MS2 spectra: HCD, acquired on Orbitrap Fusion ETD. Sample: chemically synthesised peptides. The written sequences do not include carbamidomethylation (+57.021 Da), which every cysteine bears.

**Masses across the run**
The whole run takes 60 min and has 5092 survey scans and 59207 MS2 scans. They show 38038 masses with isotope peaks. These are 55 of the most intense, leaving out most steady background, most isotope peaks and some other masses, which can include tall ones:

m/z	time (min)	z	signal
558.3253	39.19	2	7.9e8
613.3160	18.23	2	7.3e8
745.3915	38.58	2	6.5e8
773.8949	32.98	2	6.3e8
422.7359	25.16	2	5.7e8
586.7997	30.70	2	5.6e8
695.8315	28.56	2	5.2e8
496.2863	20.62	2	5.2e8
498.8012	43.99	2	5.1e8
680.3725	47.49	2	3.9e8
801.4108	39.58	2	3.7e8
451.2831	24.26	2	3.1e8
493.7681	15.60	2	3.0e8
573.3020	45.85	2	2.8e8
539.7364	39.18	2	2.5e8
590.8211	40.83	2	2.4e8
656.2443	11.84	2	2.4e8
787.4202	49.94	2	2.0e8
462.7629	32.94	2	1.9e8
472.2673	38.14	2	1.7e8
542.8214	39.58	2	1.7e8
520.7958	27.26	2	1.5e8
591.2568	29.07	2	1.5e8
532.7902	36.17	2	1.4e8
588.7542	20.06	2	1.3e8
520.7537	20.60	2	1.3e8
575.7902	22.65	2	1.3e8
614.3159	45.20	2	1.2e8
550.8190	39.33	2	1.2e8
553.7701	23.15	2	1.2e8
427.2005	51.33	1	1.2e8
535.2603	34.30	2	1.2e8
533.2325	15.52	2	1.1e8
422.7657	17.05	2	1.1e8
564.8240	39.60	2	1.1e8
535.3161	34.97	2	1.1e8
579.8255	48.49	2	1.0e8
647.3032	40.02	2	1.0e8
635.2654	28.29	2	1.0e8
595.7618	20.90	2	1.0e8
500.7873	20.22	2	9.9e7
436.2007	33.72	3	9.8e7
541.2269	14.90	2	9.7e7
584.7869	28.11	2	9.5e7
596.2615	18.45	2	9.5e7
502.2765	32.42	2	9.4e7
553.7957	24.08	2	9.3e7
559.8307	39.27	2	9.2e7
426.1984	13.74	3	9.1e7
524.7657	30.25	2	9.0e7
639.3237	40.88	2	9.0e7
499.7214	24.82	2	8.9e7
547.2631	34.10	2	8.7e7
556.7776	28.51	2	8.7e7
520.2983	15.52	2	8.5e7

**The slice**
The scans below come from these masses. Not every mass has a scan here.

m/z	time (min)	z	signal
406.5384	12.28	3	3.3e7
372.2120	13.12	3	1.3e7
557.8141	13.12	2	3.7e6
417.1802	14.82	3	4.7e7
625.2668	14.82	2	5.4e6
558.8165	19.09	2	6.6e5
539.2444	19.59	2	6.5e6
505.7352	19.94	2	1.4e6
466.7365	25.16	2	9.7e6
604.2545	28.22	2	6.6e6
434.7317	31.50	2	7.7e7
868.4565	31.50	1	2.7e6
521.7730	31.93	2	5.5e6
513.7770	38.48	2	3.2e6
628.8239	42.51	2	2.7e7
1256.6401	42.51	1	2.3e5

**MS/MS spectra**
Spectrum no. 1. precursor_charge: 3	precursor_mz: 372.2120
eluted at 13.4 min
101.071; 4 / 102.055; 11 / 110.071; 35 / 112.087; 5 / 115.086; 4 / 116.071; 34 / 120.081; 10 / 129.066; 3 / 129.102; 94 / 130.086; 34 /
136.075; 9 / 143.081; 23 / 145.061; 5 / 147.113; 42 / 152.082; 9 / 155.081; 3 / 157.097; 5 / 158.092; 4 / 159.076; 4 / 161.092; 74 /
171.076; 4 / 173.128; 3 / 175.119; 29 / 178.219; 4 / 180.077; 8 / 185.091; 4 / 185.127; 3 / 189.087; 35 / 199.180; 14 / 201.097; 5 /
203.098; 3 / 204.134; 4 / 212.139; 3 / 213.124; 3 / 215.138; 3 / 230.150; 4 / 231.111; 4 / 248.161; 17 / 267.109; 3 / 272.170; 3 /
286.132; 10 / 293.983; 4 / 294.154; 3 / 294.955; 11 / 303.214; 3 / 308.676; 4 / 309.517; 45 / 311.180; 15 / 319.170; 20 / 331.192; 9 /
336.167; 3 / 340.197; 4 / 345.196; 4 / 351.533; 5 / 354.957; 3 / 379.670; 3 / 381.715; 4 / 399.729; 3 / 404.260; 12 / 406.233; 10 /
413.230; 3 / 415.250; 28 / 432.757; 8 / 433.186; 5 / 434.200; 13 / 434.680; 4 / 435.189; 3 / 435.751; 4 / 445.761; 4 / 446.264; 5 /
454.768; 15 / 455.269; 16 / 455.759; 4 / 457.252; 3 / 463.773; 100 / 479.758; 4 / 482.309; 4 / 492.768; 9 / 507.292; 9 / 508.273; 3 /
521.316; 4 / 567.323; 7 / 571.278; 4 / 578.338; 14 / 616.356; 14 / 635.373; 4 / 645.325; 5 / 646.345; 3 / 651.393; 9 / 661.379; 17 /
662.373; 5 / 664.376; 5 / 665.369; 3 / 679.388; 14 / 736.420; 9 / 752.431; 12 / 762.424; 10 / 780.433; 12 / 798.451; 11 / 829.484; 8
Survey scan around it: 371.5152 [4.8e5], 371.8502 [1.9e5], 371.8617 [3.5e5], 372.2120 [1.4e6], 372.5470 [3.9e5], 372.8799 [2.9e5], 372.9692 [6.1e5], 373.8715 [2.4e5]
Possible peptides: {"TSPGRPLGTTK": "99%"}
Peaks accounted for:
| m/z | ion |
|---|---|
| 463.773 | y9(2+) |
| 129.102 | y1-H2O |
| 161.092 | a2 |
| 309.517 | y9(3+) |
| 147.113 | y1 |
| 189.087 | b2 |
| 130.086 | y1-NH3 |
| 116.071 | y2-NH3(2+) |
| 415.250 | y8(2+) |
| 248.161 | y2 |
| 455.269 | y9-NH3(2+) |
| 454.768 | y9-H2O(2+) |
| 311.180 | int(PGR) |
| 616.356 | y6 |
| 578.338 | int(PGRPLG) |
| 286.132 | b3 |
| 406.233 | y4 |
| 331.192 | y3-H2O |
| 507.292 | y10(2+) |
| 829.484 | y8 |
| 112.087 | Imm-R-NH3 |
| 157.097 | int(SP-CO) |
| 185.091 | int(SP) |
| 230.150 | y2-H2O |
| 521.316 | int(PGRPL) |
| 171.076 | b2-H2O |
| 159.076 | int(GT) |
| 155.081 | int(PG) |

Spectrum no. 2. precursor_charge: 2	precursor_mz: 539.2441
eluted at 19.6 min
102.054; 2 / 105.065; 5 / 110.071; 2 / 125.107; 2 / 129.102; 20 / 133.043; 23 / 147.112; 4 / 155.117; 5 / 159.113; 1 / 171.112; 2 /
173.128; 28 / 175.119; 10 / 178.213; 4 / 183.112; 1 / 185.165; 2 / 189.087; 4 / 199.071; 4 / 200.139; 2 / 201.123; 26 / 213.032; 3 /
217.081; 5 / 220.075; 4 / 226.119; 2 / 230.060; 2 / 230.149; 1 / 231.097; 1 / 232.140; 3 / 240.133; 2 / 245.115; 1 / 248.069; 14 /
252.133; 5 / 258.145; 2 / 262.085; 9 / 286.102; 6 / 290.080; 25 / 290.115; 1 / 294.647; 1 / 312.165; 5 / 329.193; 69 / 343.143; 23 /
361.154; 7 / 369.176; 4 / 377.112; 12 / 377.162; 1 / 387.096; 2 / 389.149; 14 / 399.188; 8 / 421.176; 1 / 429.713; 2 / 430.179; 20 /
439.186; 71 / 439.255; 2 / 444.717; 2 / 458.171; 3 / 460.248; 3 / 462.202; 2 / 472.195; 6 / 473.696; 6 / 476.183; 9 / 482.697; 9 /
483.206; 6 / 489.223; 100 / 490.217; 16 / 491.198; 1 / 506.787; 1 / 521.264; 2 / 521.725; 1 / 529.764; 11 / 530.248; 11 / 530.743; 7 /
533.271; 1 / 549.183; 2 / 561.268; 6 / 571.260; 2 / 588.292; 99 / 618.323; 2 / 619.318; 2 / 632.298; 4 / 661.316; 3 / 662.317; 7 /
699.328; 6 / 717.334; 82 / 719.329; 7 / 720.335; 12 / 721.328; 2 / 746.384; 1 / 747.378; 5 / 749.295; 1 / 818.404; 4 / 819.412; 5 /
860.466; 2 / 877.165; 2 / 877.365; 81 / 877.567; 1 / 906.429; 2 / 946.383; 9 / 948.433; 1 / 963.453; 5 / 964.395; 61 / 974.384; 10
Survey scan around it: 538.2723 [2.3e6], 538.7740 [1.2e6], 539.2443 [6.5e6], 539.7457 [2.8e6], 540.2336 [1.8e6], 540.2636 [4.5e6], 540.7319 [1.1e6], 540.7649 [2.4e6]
Possible peptides: {"LSCEVCPGR": "99%"}
Peaks accounted for:
| m/z | ion |
|---|---|
| 489.223 | y4 |
| 588.292 | y5 |
| 717.334 | y6 |
| 877.365 | y7 |
| 439.186 | y7(2+) |
| 329.193 | y3 |
| 964.395 | y8 |
| 173.128 | a2 |
| 201.123 | b2 |
| 290.080 | int(CE) |
| 133.043 | Imm-C(cam) |
| 343.143 | b3-H2O |
| 430.179 | y7-H2O(2+) |
| 248.069 | int(SC) |
| 389.149 | int(CEV) |
| 377.112 | int(SCE) |
| 175.119 | y1 |
| 482.697 | y8(2+) |
| 946.383 | y8-H2O |
| 262.085 | int(CE-CO) |
| 476.183 | int(SCEV) |
| 361.154 | b3 |
| 483.206 | y8(2+) M+1 |
| 699.328 | y6-H2O |
| 473.696 | y8-H2O(2+) |
| 312.165 | y3-NH3 |
| 220.075 | int(SC-CO) |
| 232.140 | y2 |
| 102.054 | Imm-E |
| 549.183 | int(CEVC) |
| 230.060 | int(SC-H2O) |
| 245.115 | y4(2+) |
| 183.112 | b2-H2O |
| 294.647 | y5(2+) |
| 749.295 | b6 |

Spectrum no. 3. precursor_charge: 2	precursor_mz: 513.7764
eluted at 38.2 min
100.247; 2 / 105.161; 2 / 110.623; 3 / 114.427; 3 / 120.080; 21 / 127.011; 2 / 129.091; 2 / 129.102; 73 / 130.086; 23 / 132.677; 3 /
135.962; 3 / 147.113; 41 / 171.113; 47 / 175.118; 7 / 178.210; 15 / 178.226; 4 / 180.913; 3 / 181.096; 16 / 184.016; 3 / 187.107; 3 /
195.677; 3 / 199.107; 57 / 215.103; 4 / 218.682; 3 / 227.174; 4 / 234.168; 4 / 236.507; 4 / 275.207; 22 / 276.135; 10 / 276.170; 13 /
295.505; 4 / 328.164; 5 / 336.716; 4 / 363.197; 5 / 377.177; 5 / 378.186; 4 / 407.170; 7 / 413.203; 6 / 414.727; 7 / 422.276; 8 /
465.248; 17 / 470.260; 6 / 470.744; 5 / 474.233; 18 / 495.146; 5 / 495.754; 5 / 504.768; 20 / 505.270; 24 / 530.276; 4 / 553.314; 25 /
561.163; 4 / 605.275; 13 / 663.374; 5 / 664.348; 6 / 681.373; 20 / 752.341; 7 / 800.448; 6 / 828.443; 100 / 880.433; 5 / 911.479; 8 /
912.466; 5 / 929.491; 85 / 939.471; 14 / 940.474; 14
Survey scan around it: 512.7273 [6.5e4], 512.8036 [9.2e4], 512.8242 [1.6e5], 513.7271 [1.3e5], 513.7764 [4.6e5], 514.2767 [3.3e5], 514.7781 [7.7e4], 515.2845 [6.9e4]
Possible peptides: {"PTFQMFKK": "99%"}
Peaks accounted for:
| m/z | ion |
|---|---|
| 828.443 | y6 |
| 929.491 | y7 |
| 129.102 | y1-H2O |
| 199.107 | b2 |
| 171.113 | a2 |
| 147.113 | y1 |
| 553.314 | y4 |
| 505.270 | parent-H2O(2+) M+1 |
| 130.086 | y1-NH3 |
| 275.207 | y2 |
| 120.080 | Imm-F |
| 504.768 | parent-H2O(2+) |
| 681.373 | y5 |
| 474.233 | b4 |
| 465.248 | y7(2+) |
| 181.096 | b2-H2O |
| 276.170 | int(FK) |
| 605.275 | b5 |
| 276.135 | int(FQ) |
| 911.479 | y7-H2O |
| 422.276 | y3 |
| 752.341 | b6 |
| 414.727 | y6(2+) |
| 407.170 | int(FQM) |
| 664.348 | y5-NH3 |
| 880.433 | b7 |
| 912.466 | y7-NH3 |
| 377.177 | int(TFQ) |
| 328.164 | b3-H2O |

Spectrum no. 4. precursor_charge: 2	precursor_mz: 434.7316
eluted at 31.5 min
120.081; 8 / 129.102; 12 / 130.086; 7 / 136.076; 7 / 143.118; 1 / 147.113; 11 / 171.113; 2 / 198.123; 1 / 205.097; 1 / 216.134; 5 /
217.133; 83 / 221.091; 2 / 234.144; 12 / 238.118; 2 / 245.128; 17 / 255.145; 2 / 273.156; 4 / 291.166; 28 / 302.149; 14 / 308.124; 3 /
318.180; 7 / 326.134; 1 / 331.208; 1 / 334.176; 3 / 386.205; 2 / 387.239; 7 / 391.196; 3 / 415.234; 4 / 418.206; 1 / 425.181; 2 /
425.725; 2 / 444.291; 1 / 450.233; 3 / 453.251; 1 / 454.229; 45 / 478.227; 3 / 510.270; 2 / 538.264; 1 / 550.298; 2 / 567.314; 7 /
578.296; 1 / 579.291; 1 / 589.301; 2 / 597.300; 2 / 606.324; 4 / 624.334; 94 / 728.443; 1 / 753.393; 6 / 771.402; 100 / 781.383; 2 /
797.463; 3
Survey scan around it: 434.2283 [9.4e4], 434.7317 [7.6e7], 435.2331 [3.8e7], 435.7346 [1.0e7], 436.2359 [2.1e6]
Possible peptides: {"PFGIYGSK": "99%"}
Peaks accounted for:
| m/z | ion |
|---|---|
| 771.402 | y7 |
| 624.334 | y6 |
| 217.133 | a2 |
| 454.229 | y4 |
| 291.166 | y3 |
| 245.128 | b2 |
| 302.149 | b3 |
| 129.102 | y1-H2O |
| 234.144 | y2 |
| 147.113 | y1 |
| 120.081 | Imm-F |
| 387.239 | a4 |
| 567.314 | y5 |
| 136.076 | Imm-Y |
| 318.180 | int(FGI) |
| 130.086 | y1-NH3 |
| 753.393 | y7-H2O |
| 216.134 | y2-H2O |
| 606.324 | y6-H2O |
| 415.234 | b4 |
| 273.156 | y3-H2O |
| 308.124 | int(YGS) |
| 334.176 | int(GIY) |
| 391.196 | int(GIYG) |
| 550.298 | a5 |
| 221.091 | int(YG) |
| 386.205 | y7(2+) |
| 425.725 | parent-H2O(2+) |
| 171.113 | int(GI) |
| 205.097 | int(FG) |
| 143.118 | int(GI-CO) |
| 578.296 | b5 |

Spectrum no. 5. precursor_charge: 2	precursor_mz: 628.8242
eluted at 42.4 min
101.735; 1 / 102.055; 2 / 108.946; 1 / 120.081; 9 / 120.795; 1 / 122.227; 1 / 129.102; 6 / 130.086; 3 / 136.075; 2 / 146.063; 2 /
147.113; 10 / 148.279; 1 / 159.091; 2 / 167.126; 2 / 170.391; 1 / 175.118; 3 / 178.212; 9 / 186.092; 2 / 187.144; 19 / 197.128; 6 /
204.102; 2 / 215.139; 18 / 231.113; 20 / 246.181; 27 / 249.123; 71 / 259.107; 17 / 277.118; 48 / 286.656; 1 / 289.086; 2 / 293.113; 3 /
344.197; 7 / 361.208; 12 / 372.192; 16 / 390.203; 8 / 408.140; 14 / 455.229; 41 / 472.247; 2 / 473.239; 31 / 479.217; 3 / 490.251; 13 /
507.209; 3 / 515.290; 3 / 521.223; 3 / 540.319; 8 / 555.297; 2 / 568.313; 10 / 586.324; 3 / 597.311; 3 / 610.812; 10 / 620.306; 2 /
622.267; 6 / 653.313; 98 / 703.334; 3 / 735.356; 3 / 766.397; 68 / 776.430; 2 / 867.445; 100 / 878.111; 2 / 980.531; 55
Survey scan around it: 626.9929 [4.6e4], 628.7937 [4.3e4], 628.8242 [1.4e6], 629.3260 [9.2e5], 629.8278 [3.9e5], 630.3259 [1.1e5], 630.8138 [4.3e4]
Possible peptides: {"EFLTIYEDVK": "99%"}
Peaks accounted for:
| m/z | ion |
|---|---|
| 867.445 | y7 |
| 653.313 | y5 |
| 249.123 | a2 |
| 766.397 | y6 |
| 980.531 | y8 |
| 277.118 | b2 |
| 473.239 | b4-H2O |
| 246.181 | y2 |
| 187.144 | int(LT-CO) |
| 215.139 | int(LT) |
| 259.107 | b2-H2O |
| 372.192 | b3-H2O |
| 408.140 | int(YED) |
| 490.251 | y4 |
| 361.208 | y3 |
| 147.113 | y1 |
| 120.081 | Imm-F |
| 390.203 | b3 |
| 197.128 | int(LT-H2O) |
| 129.102 | y1-H2O |
| 507.209 | int(YEDV) |
| 293.113 | int(YE) |
| 586.324 | b5-H2O |
| 521.223 | int(IYED) |
| 130.086 | y1-NH3 |
| 620.306 | parent-NH3(2+) |
| 102.055 | a1 |
| 555.297 | y9-H2O(2+) |
| 472.247 | y4-H2O |
| 136.075 | Imm-Y |

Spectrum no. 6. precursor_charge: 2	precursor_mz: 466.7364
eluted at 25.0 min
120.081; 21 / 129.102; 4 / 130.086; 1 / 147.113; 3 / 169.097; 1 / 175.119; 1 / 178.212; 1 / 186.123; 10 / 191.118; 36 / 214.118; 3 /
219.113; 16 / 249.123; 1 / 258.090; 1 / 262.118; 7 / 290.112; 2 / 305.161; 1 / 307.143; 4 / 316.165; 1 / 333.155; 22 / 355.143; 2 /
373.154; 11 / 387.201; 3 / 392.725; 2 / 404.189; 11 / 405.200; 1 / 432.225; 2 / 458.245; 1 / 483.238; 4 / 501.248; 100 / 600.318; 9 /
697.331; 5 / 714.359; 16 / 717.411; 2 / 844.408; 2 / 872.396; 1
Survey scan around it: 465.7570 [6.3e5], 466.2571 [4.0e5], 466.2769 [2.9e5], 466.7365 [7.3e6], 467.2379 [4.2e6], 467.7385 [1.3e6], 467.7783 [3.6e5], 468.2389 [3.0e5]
Possible peptides: {"AFNVPPCK": "99%"}
Peaks accounted for:
| m/z | ion |
|---|---|
| 501.248 | y4 |
| 191.118 | a2 |
| 333.155 | b3 |
| 120.081 | Imm-F |
| 219.113 | b2 |
| 714.359 | y6 |
| 186.123 | int(NV-CO) |
| 600.318 | y5 |
| 262.118 | int(FN) |
| 697.331 | y6-NH3 |
| 307.143 | y2 |
| 129.102 | y1-H2O |
| 483.238 | y4-H2O |
| 214.118 | int(NV) |
| 147.113 | y1 |
| 432.225 | b4 |
| 355.143 | int(PPC) |
| 844.408 | y7-NH3 |
| 258.090 | int(PC) |
| 305.161 | a3 |
| 130.086 | y1-NH3 |
| 458.245 | int(FNVP) |

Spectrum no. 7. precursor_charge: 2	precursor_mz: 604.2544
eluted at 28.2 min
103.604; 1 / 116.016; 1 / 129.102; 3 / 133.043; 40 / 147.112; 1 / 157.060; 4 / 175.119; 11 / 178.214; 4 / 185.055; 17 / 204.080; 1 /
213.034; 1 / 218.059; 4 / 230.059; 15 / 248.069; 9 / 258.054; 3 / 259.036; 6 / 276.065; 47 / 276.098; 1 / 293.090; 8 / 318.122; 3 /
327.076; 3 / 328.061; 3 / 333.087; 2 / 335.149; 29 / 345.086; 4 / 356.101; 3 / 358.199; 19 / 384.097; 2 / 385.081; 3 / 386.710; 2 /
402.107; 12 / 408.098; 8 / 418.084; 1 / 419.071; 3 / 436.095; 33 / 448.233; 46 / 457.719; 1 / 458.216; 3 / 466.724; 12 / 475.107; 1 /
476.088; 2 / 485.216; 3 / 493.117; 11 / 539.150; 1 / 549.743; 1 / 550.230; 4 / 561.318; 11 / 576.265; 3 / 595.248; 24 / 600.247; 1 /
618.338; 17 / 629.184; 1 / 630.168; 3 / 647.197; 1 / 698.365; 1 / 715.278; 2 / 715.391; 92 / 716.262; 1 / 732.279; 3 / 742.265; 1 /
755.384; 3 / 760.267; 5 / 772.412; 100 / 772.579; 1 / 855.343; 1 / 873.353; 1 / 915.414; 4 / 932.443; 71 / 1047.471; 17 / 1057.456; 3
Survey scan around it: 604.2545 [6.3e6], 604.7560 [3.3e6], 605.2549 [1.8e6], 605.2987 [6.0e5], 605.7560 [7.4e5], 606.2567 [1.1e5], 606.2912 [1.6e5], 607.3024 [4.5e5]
Possible peptides: {"CDCGPGLLCR": "99%"}
Peaks accounted for:
| m/z | ion |
|---|---|
| 772.412 | y7 |
| 715.391 | y6 |
| 932.443 | y8 |
| 276.065 | b2 |
| 448.233 | y3 |
| 133.043 | a1 |
| 436.095 | b3 |
| 335.149 | y2 |
| 595.248 | parent-H2O(2+) |
| 358.199 | y6(2+) |
| 1047.471 | y9 |
| 618.338 | y5 |
| 466.724 | y8(2+) |
| 175.119 | y1 |
| 493.117 | b4 |
| 561.318 | y4 |
| 248.069 | a2 |
| 408.098 | a3 |
| 760.267 | b7 |
| 915.414 | y8-NH3 |
| 218.059 | int(CG) |
| 755.384 | y7-NH3 |
| 258.054 | b2-H2O |
| 318.122 | y2-NH3 |
| 732.279 | a7 |
| 458.216 | y8-NH3(2+) |
| 333.087 | int(DCG) |
| 386.710 | y7(2+) |
| 873.353 | b8 |
| 742.265 | b7-H2O |
| 475.107 | b4-H2O |
| 418.084 | b3-H2O |
| 855.343 | b8-H2O |
| 698.365 | y6-NH3 |
| 629.184 | b6-H2O |

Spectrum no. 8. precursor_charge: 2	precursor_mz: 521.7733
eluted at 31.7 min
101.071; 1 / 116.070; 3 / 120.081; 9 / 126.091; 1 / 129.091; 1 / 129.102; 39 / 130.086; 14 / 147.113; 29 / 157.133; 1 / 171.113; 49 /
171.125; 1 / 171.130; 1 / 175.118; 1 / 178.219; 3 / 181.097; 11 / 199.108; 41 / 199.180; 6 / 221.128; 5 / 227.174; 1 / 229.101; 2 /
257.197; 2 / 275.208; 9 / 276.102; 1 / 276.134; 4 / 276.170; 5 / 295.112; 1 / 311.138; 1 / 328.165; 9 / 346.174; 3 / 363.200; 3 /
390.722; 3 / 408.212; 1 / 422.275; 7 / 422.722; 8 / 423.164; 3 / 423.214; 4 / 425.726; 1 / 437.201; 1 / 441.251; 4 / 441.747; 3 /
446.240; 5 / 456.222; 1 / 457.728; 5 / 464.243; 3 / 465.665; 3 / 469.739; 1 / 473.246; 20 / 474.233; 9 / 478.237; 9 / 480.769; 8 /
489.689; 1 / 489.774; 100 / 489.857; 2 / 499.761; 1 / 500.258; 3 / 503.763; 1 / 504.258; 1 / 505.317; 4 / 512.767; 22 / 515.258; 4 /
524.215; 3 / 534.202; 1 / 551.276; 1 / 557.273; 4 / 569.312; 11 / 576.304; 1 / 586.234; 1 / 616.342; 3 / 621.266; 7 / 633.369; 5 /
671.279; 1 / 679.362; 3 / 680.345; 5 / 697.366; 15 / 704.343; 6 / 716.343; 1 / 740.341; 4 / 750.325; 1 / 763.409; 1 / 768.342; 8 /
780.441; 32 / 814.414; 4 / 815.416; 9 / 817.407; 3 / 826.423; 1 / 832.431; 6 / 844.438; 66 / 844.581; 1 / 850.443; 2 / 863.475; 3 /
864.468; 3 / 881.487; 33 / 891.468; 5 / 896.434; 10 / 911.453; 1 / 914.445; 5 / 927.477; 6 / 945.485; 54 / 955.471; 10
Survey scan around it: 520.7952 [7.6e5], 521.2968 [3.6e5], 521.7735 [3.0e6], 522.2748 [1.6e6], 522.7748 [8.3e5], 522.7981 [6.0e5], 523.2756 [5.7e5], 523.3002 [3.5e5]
Relative to scan 3, the neutral mass is about 15.99 Da heavier. Shared peaks include scan 3's b2, b4, y1, y2 and y3. Shifted by that mass: scan 3's b5 to 621.266, b6 to 768.342, b7 to 896.434, y4 to 569.312, y5 to 697.366.
Possible peptides: {"PTFQM[Oxidation]FKK": "99%"}
Peaks accounted for:
| m/z | ion |
|---|---|
| 489.774 | parent-CH4SO(2+) |
| 844.438 | y6 |
| 945.485 | y7 |
| 171.113 | a2 |
| 199.108 | b2 |
| 129.102 | y1-H2O |
| 881.487 | y7-CH4SO |
| 780.441 | y6-CH4SO |
| 147.113 | y1 |
| 512.767 | parent-H2O(2+) |
| 473.246 | y7(2+) |
| 697.366 | y5 |
| 130.086 | y1-NH3 |
| 181.097 | b2-H2O |
| 569.312 | y4 |
| 896.434 | b7 |
| 120.081 | Imm-F |
| 474.233 | b4 |
| 275.208 | y2 |
| 328.165 | b3-H2O |
| 422.722 | y6(2+) |
| 768.342 | b6 |
| 422.275 | y3 |
| 621.266 | b5 |
| 704.343 | b6-CH4SO |
| 832.431 | b7-CH4SO |
| 927.477 | y7-H2O |
| 680.345 | y5-NH3 |
| 633.369 | y5-CH4SO |
| 276.170 | int(FK) |
| 446.240 | a4 |
| 505.317 | y4-CH4SO |
| 441.251 | y7-CH4SO(2+) |
| 557.273 | b5-CH4SO |
| 740.341 | a6 |
| 276.134 | int(FQ) |
| 346.174 | b3 |
| 390.722 | y6-CH4SO(2+) |
| 524.215 | int(TFQM[Oxidation]) |
| 423.164 | int(FQM[Oxidation]) |
| 464.243 | y7-H2O(2+) |
| 441.747 | y7-CH4SO(2+) M+1 |
| 257.197 | y2-H2O |
| 750.325 | b6-H2O |
| 276.102 | int(QM[Oxidation]) |
| 295.112 | int(M[Oxidation]F) |
| 456.222 | b4-H2O |
| 101.071 | Imm-Q |

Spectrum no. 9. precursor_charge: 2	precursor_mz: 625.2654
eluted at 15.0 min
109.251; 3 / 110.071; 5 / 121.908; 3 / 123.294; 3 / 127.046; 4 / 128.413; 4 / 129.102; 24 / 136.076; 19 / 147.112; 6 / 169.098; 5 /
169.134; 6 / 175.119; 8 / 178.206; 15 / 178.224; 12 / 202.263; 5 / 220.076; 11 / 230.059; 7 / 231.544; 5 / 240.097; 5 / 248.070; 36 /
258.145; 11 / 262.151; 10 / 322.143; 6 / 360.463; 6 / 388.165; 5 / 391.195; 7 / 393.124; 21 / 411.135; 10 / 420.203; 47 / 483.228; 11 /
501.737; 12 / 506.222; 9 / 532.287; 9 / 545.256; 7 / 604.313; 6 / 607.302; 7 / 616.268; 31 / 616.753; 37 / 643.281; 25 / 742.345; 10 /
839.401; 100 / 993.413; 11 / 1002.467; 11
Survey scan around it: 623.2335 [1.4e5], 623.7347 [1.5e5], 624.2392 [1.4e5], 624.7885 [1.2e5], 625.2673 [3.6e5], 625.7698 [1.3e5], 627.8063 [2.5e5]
Possible peptides: {"CSYPVHDESR": "99%"}
Peaks accounted for:
| m/z | ion |
|---|---|
| 839.401 | y7 |
| 420.203 | y7(2+) |
| 616.753 | parent-NH3(2+) |
| 248.070 | b2 |
| 616.268 | parent-H2O(2+) |
| 643.281 | y5 |
| 393.124 | b3-H2O |
| 136.076 | Imm-Y |
| 501.737 | y8(2+) |
| 220.076 | a2 |
| 1002.467 | y8 |
| 262.151 | y2 |
| 411.135 | b3 |
| 742.345 | y6 |
| 506.222 | y4 |
| 175.119 | y1 |
| 230.059 | b2-H2O |
| 391.195 | y3 |
| 545.256 | y9(2+) |
| 322.143 | y5(2+) |
| 110.071 | Imm-H |

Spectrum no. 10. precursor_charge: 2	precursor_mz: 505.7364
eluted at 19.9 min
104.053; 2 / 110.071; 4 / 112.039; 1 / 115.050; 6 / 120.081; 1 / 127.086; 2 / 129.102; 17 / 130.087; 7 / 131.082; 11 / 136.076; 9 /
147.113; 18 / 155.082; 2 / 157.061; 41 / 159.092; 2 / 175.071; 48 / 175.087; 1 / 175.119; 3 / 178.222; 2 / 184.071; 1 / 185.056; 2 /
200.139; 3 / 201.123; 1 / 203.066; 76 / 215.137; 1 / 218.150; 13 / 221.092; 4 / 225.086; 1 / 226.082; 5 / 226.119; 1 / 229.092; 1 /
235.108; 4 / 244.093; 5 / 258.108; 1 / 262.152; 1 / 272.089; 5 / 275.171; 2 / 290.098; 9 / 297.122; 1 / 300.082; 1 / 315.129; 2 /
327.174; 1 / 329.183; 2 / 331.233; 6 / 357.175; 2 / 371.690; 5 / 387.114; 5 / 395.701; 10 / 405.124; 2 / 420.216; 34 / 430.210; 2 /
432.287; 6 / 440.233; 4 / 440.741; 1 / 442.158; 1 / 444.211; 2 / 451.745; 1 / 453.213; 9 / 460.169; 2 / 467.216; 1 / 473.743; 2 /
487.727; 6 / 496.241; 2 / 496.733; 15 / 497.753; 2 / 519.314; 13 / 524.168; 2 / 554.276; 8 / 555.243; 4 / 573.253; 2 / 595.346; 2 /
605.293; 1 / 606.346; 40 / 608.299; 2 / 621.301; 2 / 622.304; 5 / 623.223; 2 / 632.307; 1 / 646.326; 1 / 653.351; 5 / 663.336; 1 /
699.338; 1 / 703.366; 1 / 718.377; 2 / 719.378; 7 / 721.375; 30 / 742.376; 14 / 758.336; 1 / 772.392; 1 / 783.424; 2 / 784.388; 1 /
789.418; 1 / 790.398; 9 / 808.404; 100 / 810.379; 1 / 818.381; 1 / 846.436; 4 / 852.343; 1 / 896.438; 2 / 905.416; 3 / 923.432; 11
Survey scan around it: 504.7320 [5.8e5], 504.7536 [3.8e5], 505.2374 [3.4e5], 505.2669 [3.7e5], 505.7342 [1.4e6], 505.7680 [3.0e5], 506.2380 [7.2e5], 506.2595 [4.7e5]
Possible peptides: {"SDSDSSTLAK": "99%"}
Peaks accounted for:
| m/z | ion |
|---|---|
| 808.404 | y8 |
| 203.066 | b2 |
| 175.071 | a2 |
| 606.346 | y6 |
| 721.375 | y7 |
| 147.113 | y1 |
| 129.102 | y1-H2O |
| 496.733 | parent-H2O(2+) |
| 519.314 | y5 |
| 218.150 | y2 |
| 923.432 | y9 |
| 395.701 | y8-H2O(2+) |
| 290.098 | b3 |
| 790.398 | y8-H2O |
| 453.213 | y9-H2O(2+) |
| 130.087 | y1-NH3 |
| 331.233 | y3 |
| 387.114 | b4-H2O |
| 272.089 | b3-H2O |
| 200.139 | y2-H2O |
| 905.416 | y9-H2O |
| 185.056 | b2-H2O |
| 405.124 | b4 |
| 201.123 | y2-NH3 |
| 703.366 | y7-H2O |
| 215.137 | int(TL) |

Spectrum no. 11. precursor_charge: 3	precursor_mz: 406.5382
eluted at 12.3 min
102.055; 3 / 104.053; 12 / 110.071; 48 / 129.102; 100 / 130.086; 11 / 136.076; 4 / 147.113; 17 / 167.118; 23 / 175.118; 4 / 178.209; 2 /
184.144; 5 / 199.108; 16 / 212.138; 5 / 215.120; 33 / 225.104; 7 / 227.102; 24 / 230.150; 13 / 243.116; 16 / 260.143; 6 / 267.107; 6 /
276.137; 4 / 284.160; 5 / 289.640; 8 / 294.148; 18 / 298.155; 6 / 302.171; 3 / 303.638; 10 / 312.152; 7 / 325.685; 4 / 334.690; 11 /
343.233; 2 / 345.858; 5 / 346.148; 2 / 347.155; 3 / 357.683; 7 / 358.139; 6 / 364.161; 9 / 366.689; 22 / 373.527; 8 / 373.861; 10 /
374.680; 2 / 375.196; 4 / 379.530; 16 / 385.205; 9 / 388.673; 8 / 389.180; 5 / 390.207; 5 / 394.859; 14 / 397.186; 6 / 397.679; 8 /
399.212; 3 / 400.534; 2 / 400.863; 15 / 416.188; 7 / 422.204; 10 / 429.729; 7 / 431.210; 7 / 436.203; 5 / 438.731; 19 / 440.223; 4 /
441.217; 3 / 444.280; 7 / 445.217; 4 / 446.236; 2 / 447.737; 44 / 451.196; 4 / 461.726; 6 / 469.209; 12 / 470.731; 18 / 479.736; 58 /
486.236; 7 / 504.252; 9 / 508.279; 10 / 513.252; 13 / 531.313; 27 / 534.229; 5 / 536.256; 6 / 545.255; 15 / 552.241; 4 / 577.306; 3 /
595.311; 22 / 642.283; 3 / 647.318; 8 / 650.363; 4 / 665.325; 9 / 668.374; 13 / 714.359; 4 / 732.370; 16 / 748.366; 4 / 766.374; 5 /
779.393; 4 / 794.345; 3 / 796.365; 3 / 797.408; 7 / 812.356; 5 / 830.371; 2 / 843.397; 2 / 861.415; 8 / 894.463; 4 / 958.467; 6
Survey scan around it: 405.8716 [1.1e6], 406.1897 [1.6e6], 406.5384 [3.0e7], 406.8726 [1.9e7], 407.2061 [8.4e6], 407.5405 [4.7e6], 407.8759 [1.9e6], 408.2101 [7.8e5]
Possible peptides: {"KMPEHSTLM[Oxidation]K": "99%"}
Peaks accounted for:
| m/z | ion |
|---|---|
| 129.102 | y1-H2O |
| 479.736 | y8(2+) |
| 110.071 | Imm-H |
| 447.737 | y8-CH4SO(2+) |
| 531.313 | y5-CH4SO |
| 227.102 | int(PE) |
| 366.689 | y6(2+) |
| 595.311 | y5 |
| 470.731 | y8-H2O(2+) |
| 294.148 | y2 |
| 147.113 | y1 |
| 732.370 | y6 |
| 243.116 | b2-NH3 |
| 199.108 | int(PE-CO) |
| 545.255 | y9(2+) |
| 400.863 | parent-NH3(3+) |
| 513.252 | y9-CH4SO(2+) |
| 230.150 | y2-CH4SO |
| 668.374 | y6-CH4SO |
| 469.209 | b4-NH3 |
| 104.053 | Imm-M |
| 130.086 | y1-NH3 |
| 334.690 | y6-CH4SO(2+) |
| 303.638 | b5-NH3(2+) |
| 508.279 | y4 |
| 422.204 | y7-H2O(2+) |
| 665.325 | int(PEHSTL) |
| 385.205 | parent-CH4SO(3+) |
| 364.161 | int(PEH) |
| 861.415 | y7 |
| 397.679 | b7-NH3(2+) |
| 444.280 | y4-CH4SO |
| 431.210 | y7(2+) |
| 357.683 | y6-H2O(2+) |
| 486.236 | b4 |
| 312.152 | b5(2+) |
| 797.408 | y7-CH4SO |
| 358.139 | int(MPE) |
| 267.107 | int(EH) |
| 536.256 | b9(2+) |
| 958.467 | y8 |
| 260.143 | b2 |
| 397.186 | b7-H2O(2+) |
| 390.207 | y3-NH3 |
| 284.160 | int(STL-H2O) |
| 276.137 | y2-H2O |
| 714.359 | y6-H2O |
| 894.463 | y8-CH4SO |
| 451.196 | int(PEHS) |
| 552.241 | int(PEHST) |
| 347.155 | b6-NH3(2+) |
| 302.171 | int(STL) |
| 577.306 | y5-H2O |
| 399.212 | y7-CH4SO(2+) |
| 102.055 | Imm-E |
| 794.345 | b7-NH3 |
| 346.148 | int(PEH-H2O) |
| 343.233 | y3-CH4SO |
| 400.534 | parent-H2O(3+) |
| 843.397 | y7-H2O |

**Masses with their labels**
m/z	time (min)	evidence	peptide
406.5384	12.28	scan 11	KMPEHSTLM[Oxidation]K
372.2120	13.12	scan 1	TSPGRPLGTTK
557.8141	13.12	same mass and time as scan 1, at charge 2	TSPGRPLGTTK
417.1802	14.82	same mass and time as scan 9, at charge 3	CSYPVHDESR
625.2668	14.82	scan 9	CSYPVHDESR
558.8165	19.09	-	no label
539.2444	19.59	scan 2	LSCEVCPGR
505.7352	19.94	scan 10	SDSDSSTLAK
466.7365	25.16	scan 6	AFNVPPCK
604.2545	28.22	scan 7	CDCGPGLLCR
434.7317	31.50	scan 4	PFGIYGSK
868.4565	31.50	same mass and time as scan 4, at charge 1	PFGIYGSK
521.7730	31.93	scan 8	PTFQM[Oxidation]FKK
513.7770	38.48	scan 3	PTFQMFKK
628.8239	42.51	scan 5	EFLTIYEDVK
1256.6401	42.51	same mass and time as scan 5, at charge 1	EFLTIYEDVK